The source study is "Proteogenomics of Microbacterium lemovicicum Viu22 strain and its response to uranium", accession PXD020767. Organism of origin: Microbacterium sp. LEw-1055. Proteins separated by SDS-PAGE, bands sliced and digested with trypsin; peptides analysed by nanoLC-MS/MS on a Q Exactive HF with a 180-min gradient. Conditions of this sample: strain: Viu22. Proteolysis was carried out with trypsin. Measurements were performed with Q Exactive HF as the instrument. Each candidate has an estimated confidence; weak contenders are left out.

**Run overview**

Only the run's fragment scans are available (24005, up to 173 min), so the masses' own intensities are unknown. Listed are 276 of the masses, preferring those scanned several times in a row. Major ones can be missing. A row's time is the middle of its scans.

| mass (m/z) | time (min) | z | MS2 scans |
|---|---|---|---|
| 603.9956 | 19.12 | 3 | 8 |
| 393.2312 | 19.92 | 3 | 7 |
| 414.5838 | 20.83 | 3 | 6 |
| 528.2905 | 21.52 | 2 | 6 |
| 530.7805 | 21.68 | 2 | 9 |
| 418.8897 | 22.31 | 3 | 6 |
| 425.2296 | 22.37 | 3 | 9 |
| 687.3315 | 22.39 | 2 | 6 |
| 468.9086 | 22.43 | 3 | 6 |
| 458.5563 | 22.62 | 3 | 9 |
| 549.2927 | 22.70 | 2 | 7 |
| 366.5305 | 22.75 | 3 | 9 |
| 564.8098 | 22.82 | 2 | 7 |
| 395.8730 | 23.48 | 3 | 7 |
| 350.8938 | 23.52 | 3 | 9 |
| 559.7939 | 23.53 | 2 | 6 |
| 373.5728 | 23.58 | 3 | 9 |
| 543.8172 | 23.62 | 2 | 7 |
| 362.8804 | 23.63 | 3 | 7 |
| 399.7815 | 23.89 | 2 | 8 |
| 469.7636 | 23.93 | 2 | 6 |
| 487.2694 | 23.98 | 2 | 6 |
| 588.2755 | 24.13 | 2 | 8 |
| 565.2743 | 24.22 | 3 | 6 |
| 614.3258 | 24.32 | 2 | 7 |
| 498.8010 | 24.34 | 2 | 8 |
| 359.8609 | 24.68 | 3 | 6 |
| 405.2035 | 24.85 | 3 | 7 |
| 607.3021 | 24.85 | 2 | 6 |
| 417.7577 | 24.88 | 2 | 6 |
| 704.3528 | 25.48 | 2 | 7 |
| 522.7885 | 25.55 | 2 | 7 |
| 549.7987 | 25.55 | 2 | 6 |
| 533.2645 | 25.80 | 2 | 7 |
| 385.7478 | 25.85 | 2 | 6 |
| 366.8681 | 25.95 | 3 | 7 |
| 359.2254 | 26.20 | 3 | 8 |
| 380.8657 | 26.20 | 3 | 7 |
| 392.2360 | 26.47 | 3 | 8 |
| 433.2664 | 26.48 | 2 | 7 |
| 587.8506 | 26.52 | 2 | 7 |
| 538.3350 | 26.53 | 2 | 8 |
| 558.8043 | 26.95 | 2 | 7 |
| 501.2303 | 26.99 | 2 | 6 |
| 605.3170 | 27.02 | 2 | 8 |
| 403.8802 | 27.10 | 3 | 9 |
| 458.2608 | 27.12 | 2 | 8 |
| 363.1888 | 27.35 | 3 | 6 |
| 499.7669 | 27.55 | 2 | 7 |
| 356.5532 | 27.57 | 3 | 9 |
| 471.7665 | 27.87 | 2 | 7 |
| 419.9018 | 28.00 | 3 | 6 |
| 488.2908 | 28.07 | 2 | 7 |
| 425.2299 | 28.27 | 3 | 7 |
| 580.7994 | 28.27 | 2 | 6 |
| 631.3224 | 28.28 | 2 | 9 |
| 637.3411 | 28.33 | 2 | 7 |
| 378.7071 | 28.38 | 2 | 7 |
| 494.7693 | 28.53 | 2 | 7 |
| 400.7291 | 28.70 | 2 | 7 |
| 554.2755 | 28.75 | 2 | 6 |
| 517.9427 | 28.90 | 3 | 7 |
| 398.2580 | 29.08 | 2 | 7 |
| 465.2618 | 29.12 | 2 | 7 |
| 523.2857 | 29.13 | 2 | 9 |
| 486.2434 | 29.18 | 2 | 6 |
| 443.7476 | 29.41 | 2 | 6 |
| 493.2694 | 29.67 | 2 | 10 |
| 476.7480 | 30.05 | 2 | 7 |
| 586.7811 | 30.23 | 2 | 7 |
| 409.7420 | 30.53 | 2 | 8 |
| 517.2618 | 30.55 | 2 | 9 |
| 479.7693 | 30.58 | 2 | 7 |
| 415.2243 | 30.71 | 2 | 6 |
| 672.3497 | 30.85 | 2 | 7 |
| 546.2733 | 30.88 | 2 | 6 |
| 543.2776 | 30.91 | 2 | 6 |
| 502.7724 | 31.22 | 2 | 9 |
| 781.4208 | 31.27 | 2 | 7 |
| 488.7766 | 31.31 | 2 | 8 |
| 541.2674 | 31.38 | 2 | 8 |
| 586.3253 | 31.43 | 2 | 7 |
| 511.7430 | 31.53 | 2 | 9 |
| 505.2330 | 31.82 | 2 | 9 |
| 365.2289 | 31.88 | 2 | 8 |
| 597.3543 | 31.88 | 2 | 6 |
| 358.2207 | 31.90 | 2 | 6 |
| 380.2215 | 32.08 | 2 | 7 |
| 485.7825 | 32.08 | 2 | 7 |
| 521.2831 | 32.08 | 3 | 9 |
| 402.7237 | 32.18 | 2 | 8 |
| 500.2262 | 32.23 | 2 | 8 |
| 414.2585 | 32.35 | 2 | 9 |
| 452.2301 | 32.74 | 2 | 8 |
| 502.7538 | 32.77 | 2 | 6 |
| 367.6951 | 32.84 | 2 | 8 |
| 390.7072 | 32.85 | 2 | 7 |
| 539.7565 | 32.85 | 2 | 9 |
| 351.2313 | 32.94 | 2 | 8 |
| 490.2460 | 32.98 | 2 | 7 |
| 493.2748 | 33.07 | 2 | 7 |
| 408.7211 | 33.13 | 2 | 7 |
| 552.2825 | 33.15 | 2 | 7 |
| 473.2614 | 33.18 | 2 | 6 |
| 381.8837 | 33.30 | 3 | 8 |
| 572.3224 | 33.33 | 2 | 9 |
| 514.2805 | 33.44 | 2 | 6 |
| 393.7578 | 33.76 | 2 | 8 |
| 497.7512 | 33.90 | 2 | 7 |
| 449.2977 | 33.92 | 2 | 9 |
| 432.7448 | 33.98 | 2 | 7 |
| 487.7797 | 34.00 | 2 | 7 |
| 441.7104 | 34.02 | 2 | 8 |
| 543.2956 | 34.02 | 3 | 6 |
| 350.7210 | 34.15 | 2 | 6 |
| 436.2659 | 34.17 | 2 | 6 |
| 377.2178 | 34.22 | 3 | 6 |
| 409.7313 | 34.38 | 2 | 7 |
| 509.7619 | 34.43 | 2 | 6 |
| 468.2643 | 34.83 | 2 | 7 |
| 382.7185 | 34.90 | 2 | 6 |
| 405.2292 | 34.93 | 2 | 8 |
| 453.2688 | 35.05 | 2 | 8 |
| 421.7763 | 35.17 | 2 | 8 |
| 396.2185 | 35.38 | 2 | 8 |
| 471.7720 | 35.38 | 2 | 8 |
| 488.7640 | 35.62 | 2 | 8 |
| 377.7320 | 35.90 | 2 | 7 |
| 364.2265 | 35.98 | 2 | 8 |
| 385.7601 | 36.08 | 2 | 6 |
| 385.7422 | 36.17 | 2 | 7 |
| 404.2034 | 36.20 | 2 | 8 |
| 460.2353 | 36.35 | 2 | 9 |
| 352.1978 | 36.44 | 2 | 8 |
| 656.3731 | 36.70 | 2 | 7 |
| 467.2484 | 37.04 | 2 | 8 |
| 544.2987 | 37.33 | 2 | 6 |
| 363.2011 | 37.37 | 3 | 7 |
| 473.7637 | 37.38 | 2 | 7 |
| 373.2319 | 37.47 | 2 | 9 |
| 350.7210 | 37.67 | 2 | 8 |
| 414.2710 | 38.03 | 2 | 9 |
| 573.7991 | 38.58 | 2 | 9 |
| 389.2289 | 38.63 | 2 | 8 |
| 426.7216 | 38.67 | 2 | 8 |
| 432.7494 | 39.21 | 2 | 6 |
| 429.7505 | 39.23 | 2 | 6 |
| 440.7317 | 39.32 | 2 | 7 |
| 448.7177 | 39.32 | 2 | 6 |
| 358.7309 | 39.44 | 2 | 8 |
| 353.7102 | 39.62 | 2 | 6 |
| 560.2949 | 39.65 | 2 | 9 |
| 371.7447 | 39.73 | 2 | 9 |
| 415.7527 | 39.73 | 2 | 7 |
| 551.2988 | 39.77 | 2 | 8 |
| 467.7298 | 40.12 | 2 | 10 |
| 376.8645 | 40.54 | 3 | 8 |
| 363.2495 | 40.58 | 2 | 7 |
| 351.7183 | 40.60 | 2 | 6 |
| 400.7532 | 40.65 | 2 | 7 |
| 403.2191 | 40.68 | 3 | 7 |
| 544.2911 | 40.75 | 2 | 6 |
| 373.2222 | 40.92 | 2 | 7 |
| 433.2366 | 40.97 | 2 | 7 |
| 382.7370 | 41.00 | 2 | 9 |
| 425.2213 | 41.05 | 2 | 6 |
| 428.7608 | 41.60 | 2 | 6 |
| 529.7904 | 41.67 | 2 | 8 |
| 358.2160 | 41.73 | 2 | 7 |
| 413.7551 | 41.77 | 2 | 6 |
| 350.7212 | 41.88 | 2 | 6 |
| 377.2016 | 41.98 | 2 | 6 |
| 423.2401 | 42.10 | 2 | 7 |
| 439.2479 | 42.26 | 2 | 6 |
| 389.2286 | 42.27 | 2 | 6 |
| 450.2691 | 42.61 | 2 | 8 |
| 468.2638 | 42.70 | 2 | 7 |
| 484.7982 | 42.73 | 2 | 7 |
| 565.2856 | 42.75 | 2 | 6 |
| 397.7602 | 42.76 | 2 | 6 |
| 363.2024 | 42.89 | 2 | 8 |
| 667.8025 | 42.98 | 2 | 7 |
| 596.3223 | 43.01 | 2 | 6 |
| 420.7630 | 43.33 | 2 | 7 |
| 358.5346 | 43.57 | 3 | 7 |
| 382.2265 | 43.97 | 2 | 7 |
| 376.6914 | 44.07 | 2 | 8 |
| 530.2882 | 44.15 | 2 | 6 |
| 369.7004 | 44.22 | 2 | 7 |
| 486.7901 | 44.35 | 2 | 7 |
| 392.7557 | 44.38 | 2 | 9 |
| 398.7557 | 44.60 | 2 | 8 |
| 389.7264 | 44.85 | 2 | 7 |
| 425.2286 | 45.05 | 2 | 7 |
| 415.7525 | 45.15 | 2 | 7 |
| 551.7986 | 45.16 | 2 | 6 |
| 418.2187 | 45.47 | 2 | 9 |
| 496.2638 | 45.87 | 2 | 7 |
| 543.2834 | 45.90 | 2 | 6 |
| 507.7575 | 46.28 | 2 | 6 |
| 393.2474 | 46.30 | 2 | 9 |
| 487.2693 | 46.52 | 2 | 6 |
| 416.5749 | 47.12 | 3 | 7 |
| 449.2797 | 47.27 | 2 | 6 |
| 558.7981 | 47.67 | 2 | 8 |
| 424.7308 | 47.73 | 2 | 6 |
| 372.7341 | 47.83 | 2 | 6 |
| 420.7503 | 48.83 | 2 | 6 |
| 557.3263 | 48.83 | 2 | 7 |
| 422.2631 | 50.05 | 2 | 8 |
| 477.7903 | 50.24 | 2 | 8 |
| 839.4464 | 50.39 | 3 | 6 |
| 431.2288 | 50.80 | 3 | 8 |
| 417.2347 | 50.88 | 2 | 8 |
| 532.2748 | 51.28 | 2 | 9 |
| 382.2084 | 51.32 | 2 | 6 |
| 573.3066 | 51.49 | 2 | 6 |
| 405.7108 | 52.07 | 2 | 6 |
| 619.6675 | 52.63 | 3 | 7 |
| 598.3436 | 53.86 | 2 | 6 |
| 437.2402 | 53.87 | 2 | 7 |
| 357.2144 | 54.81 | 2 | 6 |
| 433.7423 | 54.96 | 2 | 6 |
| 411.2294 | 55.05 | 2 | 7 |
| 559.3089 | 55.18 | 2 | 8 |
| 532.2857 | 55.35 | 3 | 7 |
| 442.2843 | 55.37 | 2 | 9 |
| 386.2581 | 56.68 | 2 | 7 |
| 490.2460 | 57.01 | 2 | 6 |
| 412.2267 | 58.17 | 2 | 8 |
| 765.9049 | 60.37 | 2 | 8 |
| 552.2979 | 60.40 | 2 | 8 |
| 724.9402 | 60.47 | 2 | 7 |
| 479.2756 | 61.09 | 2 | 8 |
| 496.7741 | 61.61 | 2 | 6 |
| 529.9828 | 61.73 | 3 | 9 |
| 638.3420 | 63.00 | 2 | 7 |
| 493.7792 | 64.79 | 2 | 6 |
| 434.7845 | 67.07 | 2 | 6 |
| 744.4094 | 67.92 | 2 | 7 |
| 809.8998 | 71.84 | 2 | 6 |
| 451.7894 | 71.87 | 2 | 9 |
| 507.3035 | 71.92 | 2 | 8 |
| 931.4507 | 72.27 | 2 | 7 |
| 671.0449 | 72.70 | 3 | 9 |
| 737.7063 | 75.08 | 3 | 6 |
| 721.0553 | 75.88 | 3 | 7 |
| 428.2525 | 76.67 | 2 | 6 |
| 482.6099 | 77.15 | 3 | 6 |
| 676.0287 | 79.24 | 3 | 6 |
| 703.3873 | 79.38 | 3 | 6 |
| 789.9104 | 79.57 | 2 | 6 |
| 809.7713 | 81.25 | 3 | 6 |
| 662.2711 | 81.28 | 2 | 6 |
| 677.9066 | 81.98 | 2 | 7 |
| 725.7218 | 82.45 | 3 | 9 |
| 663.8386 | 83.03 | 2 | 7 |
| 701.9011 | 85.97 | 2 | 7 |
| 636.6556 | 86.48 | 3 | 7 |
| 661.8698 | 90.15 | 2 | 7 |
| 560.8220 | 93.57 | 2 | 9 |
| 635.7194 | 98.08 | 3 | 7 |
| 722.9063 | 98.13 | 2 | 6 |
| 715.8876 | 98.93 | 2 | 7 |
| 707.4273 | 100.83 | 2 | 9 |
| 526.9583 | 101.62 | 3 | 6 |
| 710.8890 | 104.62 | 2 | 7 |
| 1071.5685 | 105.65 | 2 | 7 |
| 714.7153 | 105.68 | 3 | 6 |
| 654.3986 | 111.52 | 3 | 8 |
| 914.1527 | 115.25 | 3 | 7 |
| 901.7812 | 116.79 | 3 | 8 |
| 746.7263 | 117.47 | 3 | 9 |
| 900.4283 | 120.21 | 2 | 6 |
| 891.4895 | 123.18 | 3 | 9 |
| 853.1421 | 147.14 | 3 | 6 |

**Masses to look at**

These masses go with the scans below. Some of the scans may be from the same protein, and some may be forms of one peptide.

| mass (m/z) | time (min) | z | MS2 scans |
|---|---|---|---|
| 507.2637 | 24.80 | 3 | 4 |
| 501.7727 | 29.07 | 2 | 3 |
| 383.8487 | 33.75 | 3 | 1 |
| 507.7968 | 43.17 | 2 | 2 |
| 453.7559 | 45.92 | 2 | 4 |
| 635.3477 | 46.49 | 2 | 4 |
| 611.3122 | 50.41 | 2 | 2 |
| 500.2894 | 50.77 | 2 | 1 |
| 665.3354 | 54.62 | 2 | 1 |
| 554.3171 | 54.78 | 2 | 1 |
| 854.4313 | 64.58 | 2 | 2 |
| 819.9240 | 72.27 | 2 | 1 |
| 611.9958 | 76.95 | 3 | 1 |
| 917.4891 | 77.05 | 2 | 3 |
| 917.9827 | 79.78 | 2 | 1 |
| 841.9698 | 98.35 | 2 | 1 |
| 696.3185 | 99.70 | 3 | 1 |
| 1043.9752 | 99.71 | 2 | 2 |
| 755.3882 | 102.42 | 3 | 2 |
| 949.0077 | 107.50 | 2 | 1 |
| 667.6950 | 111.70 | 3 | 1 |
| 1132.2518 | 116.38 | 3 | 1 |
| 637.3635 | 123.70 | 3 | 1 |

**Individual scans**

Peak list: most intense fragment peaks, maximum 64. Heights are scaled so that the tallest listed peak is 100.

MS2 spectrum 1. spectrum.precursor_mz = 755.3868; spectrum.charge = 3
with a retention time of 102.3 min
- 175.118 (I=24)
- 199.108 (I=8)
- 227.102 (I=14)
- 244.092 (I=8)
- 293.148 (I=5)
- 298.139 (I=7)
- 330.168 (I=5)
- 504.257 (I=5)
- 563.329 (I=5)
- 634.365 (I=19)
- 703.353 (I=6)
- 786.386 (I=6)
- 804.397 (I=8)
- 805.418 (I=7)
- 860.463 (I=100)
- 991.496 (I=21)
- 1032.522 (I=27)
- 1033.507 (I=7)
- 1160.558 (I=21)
Peak identities: {"y_1": 175.12, "y_5": 563.33, "y_6": 634.37, "y_8": 860.46, "y_9": 991.50, "b_4": 504.26, "b_7": 703.35, "b_8": 804.40, "b_10": 1032.52, "b_11": 1160.56, "b_8-H2O": 786.39, "internal PE-CO": 199.11, "internal PE": 227.10, "internal DQ": 244.09, "internal PEA": 298.14, "internal TLD": 330.17}
Likeliest peptide: ARFEAGATLDQLMPEAFAAVR
How sure: 99%
Close rivals: n/a

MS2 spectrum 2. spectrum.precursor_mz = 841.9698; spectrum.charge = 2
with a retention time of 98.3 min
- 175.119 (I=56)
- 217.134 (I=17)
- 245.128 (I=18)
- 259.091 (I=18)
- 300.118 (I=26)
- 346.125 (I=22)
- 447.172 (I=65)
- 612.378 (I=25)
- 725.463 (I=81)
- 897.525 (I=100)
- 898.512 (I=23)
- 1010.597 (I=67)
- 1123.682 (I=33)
Peak identities: {"y_1": 175.12, "y_6": 612.38, "y_7": 725.46, "y_10": 1010.60, "y_11": 1123.68, "b_4": 447.17, "b_3-H2O": 300.12, "internal EE": 259.09, "internal SEE": 346.13}
Likeliest peptide: TSEEIILGDLPAGIVR
How sure: 90%
Close rivals: n/a

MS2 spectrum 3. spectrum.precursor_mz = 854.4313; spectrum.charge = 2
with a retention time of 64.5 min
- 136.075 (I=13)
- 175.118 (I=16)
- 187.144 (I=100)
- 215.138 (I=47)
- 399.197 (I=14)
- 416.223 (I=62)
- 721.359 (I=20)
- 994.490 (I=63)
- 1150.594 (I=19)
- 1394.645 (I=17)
Peak identities: {"y_1": 175.12, "y_4": 416.22, "y_7": 721.36, "y_10": 994.49, "y_14": 1394.65, "b_2": 215.14, "y_4-NH3": 399.20, "a_2": 187.14, "immonium Y": 136.08}
Likeliest peptide: TIVDEGVSSVYAAPGSR
How sure: 90%
Close rivals: n/a

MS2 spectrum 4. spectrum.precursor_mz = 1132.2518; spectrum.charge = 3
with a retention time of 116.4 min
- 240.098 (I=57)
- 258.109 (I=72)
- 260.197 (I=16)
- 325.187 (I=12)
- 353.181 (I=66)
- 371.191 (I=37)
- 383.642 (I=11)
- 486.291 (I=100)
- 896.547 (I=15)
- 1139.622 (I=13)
Peak identities: {"y_2": 260.20, "y_4": 486.29, "y_8": 896.55, "y_11": 1139.62, "b_2": 258.11, "b_3": 371.19, "b_2-H2O": 240.10, "b_3-H2O": 353.18}
Likeliest peptide: EQLLETVAETDEELLEKHFGGEPLTVPEIK via the M+1 peak
How sure: 60%
Close rivals: another sequence or form (prob. 40%)

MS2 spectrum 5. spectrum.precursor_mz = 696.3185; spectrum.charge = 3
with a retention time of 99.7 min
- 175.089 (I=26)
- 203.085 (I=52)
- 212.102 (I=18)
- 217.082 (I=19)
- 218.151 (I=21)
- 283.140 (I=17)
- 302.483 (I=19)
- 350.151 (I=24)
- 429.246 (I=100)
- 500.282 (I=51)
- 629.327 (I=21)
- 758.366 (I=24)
Peak identities: {"y_2": 218.15, "y_4": 429.25, "y_5": 500.28, "y_6": 629.33, "y_7": 758.37, "b_2": 203.09, "a_2": 175.09, "internal PN": 212.10, "internal SE": 217.08, "internal APN": 283.14, "internal MAF": 350.15}
Likeliest peptide: AMMAFLVDAYSEEEAPNAK
How sure: 90%
Close rivals: n/a

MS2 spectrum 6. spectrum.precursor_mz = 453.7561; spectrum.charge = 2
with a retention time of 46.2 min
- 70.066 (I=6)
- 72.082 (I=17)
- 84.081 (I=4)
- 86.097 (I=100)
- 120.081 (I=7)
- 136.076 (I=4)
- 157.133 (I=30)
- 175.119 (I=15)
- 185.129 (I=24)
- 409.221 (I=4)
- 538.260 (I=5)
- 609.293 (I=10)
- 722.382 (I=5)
Peak identities: {"y_1": 175.12, "y_3": 409.22, "y_4": 538.26, "y_5": 609.29, "y_6": 722.38, "b_2": 185.13, "a_2": 157.13, "immonium L/I": 86.10, "immonium Y": 136.08}
Likeliest peptide: LALAEAYR
How sure: 99%
Close rivals: n/a

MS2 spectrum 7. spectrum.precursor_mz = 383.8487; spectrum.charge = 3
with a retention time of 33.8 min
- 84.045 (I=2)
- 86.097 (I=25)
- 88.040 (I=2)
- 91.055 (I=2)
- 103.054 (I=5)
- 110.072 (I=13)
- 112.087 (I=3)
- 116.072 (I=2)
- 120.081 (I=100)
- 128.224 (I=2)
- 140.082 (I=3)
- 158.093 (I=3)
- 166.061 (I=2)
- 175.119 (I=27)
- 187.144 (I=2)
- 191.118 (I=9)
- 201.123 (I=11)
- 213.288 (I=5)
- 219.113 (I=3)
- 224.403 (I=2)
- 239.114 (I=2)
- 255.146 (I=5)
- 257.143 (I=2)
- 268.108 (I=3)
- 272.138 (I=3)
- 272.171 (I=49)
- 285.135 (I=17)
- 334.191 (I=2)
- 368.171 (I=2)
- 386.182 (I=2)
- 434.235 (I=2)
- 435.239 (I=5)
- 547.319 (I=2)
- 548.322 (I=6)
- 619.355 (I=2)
Peak identities: {"y_1": 175.12, "y_2": 272.17, "b_2": 285.14, "b_3": 386.18, "y_1-NH3": 158.09, "y_2-NH3": 255.15, "b_3-H2O": 368.17, "a_2": 257.14, "internal HT": 239.11, "immonium E-H2O": 84.05, "immonium D": 88.04, "immonium H": 110.07, "immonium R-NH3": 112.09, "immonium F": 120.08}
Likeliest peptide: FHTETFDPR
How sure: 95%
Close rivals: n/a

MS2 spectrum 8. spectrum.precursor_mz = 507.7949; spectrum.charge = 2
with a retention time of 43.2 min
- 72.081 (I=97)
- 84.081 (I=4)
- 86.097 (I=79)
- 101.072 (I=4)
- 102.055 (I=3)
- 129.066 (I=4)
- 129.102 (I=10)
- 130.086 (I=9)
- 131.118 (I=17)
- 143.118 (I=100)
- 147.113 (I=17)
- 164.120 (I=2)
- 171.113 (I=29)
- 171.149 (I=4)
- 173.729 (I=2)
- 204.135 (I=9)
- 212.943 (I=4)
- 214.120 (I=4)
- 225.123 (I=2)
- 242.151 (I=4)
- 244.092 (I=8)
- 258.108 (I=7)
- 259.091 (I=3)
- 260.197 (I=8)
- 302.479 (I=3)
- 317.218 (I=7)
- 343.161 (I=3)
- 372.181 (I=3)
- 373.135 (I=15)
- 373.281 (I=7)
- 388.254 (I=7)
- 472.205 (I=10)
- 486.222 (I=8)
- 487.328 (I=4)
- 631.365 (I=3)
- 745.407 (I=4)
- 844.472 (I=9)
Peak identities: {"y_1": 147.11, "y_2": 260.20, "y_3": 373.28, "y_5": 631.37, "y_6": 745.41, "y_7": 844.47, "b_2": 171.11, "y_1-H2O": 129.10, "y_1-NH3": 130.09, "a_2": 143.12, "internal VN": 214.12, "internal NE": 244.09, "internal EE": 259.09, "internal VNE": 343.16, "internal NEE": 373.14, "internal VNEE": 472.21, "internal NEEI": 486.22, "immonium V": 72.08, "immonium K-NH3": 84.08, "immonium L/I": 86.10, "immonium E": 102.06}
Likeliest peptide: AVVNEEIIK
How sure: 99%
Close rivals: n/a

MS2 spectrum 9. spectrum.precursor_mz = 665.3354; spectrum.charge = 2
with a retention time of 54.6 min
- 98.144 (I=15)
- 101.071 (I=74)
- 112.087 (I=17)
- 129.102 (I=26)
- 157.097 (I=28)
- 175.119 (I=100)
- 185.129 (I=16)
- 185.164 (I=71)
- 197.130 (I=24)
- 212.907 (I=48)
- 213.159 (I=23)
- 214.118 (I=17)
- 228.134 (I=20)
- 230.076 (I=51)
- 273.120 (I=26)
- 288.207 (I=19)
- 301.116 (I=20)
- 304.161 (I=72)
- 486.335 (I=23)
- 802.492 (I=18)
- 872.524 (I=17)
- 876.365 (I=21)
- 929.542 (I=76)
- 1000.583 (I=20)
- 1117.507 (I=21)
Peak identities: {"y_1": 175.12, "y_2": 304.16, "y_7": 876.37, "y_9": 1117.51, "b_2": 213.16, "a_2": 185.16, "immonium Q": 101.07, "immonium R-NH3": 112.09}
Likeliest peptide: LVQLDNDLDER
How sure: 90%
Close rivals: n/a
Probably co-isolated: VGGDAGASEVVVLR, charge 2, m/z 664.86; its peaks: b_2 157.10, b_3 214.12, y_4 486.34, y_8 872.52, y_9 929.54, y_10 1000.58

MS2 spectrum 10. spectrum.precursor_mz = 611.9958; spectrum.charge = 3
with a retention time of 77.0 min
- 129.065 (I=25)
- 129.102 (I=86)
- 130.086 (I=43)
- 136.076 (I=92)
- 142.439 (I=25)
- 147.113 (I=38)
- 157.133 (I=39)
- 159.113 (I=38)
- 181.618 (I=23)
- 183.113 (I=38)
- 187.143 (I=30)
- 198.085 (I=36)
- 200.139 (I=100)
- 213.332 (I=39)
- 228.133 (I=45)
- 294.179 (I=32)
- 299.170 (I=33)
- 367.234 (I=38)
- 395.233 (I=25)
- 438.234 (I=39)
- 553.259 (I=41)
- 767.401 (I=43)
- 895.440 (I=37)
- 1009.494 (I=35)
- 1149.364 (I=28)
Peak identities: {"y_1": 147.11, "y_2": 294.18, "y_4": 438.23, "y_5": 553.26, "y_7": 767.40, "y_9": 895.44, "y_10": 1009.49, "b_2": 228.13, "b_3": 299.17, "y_1-H2O": 129.10, "y_1-NH3": 130.09, "b_4-NH3": 395.23, "a_2": 200.14, "internal GA": 129.07}
Likeliest peptide: QVAIVGASVNGATLDGSFK
How sure: 99%
Close rivals: n/a

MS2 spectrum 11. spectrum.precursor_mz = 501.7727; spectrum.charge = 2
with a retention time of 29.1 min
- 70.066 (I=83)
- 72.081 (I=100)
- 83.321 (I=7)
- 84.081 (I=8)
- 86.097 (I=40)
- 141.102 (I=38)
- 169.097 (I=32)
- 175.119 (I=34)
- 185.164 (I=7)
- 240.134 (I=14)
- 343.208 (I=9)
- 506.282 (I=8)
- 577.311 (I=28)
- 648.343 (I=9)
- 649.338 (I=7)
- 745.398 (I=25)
Peak identities: {"y_1": 175.12, "y_3": 343.21, "y_5": 577.31, "y_6": 648.34, "y_7": 745.40, "b_3-H2O": 240.13, "internal PA-CO": 141.10, "internal PA": 169.10, "immonium P": 70.07, "immonium V": 72.08}
Likeliest peptide: ASVPAAYPAR
How sure: 99%
Close rivals: n/a

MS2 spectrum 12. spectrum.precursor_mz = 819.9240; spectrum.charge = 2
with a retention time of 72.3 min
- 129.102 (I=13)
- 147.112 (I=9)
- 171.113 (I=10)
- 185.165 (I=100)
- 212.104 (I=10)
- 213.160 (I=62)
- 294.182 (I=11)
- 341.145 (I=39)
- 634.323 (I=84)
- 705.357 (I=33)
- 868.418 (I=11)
Peak identities: {"y_1": 147.11, "y_2": 294.18, "y_5": 634.32, "y_6": 705.36, "y_7": 868.42, "b_2": 213.16, "y_1-H2O": 129.10, "a_2": 185.17, "internal IG": 171.11, "internal PN": 212.10, "internal PNE": 341.15}
Likeliest peptide: LVIGTDATYAPNEFK
How sure: 90%
Close rivals: n/a

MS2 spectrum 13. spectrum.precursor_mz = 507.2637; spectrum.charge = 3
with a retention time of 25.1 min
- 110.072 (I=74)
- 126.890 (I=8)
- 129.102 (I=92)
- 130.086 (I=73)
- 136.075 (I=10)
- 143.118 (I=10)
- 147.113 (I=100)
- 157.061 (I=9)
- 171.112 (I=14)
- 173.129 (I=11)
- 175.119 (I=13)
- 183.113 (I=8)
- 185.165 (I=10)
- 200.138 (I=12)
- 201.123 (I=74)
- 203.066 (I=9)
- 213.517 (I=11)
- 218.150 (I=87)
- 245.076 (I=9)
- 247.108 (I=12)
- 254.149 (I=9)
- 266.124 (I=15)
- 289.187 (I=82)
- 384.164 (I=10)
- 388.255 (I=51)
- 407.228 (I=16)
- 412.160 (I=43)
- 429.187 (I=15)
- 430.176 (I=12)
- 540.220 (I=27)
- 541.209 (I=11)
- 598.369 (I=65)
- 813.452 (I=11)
Peak identities: no ion series assigned
Likeliest peptide: none found

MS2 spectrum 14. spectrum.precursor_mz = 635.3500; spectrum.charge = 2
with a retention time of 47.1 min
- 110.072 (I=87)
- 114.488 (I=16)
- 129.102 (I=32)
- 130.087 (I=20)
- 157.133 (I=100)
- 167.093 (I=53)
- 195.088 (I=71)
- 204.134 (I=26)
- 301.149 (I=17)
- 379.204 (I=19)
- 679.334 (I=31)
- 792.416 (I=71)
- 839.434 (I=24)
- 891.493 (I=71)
Peak identities: {"y_2": 204.13, "y_6": 679.33, "y_7": 792.42, "y_8": 891.49, "b_4": 379.20, "b_8": 839.43, "y_1-H2O": 129.10, "y_1-NH3": 130.09, "y_3-NH3": 301.15, "a_2": 157.13, "internal GH-CO": 167.09, "internal GH": 195.09, "immonium H": 110.07}
Likeliest peptide: AIGHVLPELNGK + a sodium ion in place of a proton (+21.982 Da) (site open)
How sure: 40%
Close rivals: another sequence or form (prob. 60%)

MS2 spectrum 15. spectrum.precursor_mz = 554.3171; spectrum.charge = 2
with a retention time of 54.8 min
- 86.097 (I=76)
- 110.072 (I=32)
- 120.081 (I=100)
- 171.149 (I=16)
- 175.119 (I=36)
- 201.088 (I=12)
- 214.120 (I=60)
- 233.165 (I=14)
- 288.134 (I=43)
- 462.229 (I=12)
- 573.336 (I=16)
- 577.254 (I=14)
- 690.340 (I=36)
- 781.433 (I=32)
Peak identities: {"y_1": 175.12, "y_5": 573.34, "y_7": 781.43, "b_2": 214.12, "immonium L/I": 86.10, "immonium H": 110.07}
Likeliest peptide: VNIAHDLLGR
How sure: 90%
Close rivals: n/a

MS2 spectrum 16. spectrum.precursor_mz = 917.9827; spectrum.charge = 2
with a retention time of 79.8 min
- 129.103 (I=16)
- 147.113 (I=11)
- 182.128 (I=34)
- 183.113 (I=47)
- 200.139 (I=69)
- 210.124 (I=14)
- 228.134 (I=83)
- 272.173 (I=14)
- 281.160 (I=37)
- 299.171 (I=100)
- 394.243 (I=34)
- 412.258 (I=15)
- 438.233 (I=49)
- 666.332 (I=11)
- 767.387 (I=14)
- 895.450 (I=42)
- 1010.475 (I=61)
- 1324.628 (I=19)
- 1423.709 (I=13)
Compared with scan 10, this peptide measures about 0.99 Da heavier. The peaks in common include that scan's b_2, b_3, y_1, y_4, y_7 and y_9. Shifted by that mass: that scan's y_10 to 1010.48.
Peak identities: {"y_1": 147.11, "y_4": 438.23, "y_7": 767.39, "y_9": 895.45, "y_10": 1010.48, "y_14": 1324.63, "y_15": 1423.71, "b_2": 228.13, "b_3": 299.17, "b_4": 412.26, "y_1-H2O": 129.10, "b_2-H2O": 210.12, "b_3-H2O": 281.16, "b_4-H2O": 394.24, "a_2": 200.14}
Likeliest peptide: QVAIVGASVN(+0.98)GATLDGSFK
How sure: 99%
Close rivals: n/a

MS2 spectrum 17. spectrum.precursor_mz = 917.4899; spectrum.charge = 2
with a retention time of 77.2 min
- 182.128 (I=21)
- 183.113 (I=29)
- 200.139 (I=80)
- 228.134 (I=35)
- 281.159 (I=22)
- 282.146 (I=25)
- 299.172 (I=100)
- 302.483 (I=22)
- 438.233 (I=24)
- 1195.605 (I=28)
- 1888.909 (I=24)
The same neutral mass as scan 10, at another charge and at about the same time. Recurring here: that scan's b_2, b_3 and y_4.
Peak identities: {"y_4": 438.23, "y_12": 1195.61, "b_2": 228.13, "b_3": 299.17, "b_3-H2O": 281.16, "b_3-NH3": 282.15, "a_2": 200.14}
Likeliest peptide: QVAIVGASVNGATLDGSFK
How sure: 60%
Close rivals: another sequence or form (prob. 40%)

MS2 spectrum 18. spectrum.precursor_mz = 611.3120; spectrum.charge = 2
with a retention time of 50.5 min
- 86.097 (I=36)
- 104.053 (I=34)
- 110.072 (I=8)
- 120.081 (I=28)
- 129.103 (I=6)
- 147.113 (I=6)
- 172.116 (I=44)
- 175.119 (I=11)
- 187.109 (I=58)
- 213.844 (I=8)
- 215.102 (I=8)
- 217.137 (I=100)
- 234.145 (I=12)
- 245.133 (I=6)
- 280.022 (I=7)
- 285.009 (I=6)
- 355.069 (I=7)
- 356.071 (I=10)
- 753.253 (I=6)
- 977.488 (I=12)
Peak identities: {"y_1": 147.11, "y_2": 234.15, "y_10": 977.49, "b_2": 245.13, "y_1-H2O": 129.10, "a_2": 217.14, "immonium L/I": 86.10, "immonium M": 104.05}
Likeliest peptide: MINSGSLDGLSK
How sure: 90%
Close rivals: n/a

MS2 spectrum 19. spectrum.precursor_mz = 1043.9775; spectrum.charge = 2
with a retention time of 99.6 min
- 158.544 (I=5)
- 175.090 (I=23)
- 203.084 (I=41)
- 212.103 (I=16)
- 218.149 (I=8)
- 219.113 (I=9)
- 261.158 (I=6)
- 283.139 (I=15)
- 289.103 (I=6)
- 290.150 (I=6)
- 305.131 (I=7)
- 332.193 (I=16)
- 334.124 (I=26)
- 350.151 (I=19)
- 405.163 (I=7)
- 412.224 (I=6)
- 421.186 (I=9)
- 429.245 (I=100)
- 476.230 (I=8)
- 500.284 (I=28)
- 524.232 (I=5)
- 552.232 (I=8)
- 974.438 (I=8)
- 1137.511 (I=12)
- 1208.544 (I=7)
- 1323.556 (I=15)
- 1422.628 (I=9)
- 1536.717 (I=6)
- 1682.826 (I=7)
Same neutral mass as scan 5, in a different charge state and at about the same time. The peaks in common include scan 5's b_2, y_2, y_4 and y_5.
Peak identities: {"y_2": 218.15, "y_3": 332.19, "y_4": 429.25, "y_5": 500.28, "y_9": 974.44, "y_10": 1137.51, "y_11": 1208.54, "y_12": 1323.56, "y_13": 1422.63, "b_2": 203.08, "b_3": 334.12, "b_4": 405.16, "b_5": 552.23, "y_4-NH3": 412.22, "a_2": 175.09, "a_5": 524.23, "internal PN": 212.10, "internal AF": 219.11, "internal FL": 261.16, "internal APN": 283.14, "internal MAF": 350.15}
Likeliest peptide: AMMAFLVDAYSEEEAPNAK
How sure: 99%
Close rivals: n/a

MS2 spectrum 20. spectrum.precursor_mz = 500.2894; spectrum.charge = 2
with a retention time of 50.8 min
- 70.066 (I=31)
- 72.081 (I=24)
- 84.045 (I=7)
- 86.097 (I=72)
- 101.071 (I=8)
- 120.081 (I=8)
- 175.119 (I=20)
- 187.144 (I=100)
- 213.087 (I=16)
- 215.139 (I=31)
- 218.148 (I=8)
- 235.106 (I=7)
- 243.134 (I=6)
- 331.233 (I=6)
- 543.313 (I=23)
Peak identities: {"y_2": 218.15, "y_3": 331.23, "y_5": 543.31, "b_2": 215.14, "a_2": 187.14, "internal PD": 213.09, "internal IE": 243.13, "immonium P": 70.07, "immonium E-H2O": 84.05, "immonium L/I": 86.10}
Likeliest peptide: TLIEPDIAK
How sure: 98%
Close rivals: n/a

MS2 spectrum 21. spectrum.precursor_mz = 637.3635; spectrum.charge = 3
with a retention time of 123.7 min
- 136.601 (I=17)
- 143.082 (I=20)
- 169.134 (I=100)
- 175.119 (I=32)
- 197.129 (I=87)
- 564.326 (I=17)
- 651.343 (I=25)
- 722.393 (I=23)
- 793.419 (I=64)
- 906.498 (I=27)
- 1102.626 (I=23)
Peak identities: {"y_1": 175.12, "y_5": 651.34, "y_7": 793.42, "y_8": 906.50, "y_10": 1102.63, "b_2": 143.08, "internal VP-CO": 169.13, "internal VP": 197.13}
Likeliest peptide: AAVDVGVPVPVLAASLFER
How sure: 90%
Close rivals: n/a

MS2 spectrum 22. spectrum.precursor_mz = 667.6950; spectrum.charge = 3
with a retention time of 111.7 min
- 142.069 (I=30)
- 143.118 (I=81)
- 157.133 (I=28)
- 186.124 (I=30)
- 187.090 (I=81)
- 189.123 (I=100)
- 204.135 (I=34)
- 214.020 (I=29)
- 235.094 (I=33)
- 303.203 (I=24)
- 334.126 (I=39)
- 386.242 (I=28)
Peak identities: {"y_2": 189.12, "b_4": 386.24}
Likeliest peptide: VGKTPSETADLMREIIAGL
How sure: 60%
Close rivals: another sequence or form (prob. 40%)

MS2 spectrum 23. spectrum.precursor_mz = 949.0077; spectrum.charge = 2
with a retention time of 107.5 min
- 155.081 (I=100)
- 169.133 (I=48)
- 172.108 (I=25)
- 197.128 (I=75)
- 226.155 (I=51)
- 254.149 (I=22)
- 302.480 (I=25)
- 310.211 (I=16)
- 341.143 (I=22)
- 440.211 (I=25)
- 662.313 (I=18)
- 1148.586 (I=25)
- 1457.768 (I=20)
Peak identities: {"y_7": 662.31, "y_11": 1148.59, "b_4": 341.14, "b_5": 440.21}
Likeliest peptide: ADPGVPVIPYLLGAGTDNK
How sure: 60%
Close rivals: another sequence or form (prob. 40%)

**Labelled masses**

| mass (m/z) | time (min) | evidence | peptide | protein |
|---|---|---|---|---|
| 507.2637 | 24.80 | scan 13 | not assigned | - |
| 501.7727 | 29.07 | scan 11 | ASVPAAYPAR | - |
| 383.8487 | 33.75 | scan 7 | FHTETFDPR | - |
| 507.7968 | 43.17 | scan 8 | AVVNEEIIK | - |
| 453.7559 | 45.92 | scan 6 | LALAEAYR | purL |
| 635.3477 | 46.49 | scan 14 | AIGHVLPELNGK plus a sodium ion in place of a proton (+21.982 Da), site not determined (only a guess) | - |
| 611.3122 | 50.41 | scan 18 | MINSGSLDGLSK | - |
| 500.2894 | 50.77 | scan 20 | TLIEPDIAK | - |
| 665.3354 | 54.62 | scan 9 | LVQLDNDLDER | - |
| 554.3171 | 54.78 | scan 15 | VNIAHDLLGR | - |
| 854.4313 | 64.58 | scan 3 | TIVDEGVSSVYAAPGSR | - |
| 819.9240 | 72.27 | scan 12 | LVIGTDATYAPNEFK | - |
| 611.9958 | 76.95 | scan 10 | QVAIVGASVNGATLDGSFK | - |
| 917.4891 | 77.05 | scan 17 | QVAIVGASVNGATLDGSFK (uncertain) | - |
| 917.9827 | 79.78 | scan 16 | QVAIVGASVN(+0.98)GATLDGSFK | - |
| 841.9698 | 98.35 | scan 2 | TSEEIILGDLPAGIVR | - |
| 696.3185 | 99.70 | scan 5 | AMMAFLVDAYSEEEAPNAK | - |
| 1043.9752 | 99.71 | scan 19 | AMMAFLVDAYSEEEAPNAK | - |
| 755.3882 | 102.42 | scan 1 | ARFEAGATLDQLMPEAFAAVR | - |
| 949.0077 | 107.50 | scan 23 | ADPGVPVIPYLLGAGTDNK (uncertain) | - |
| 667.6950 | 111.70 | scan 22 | VGKTPSETADLMREIIAGL (uncertain) | - |
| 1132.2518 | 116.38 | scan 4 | EQLLETVAETDEELLEKHFGGEPLTVPEIK via the M+1 peak (uncertain) | - |
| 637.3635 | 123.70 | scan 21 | AAVDVGVPVPVLAASLFER | - |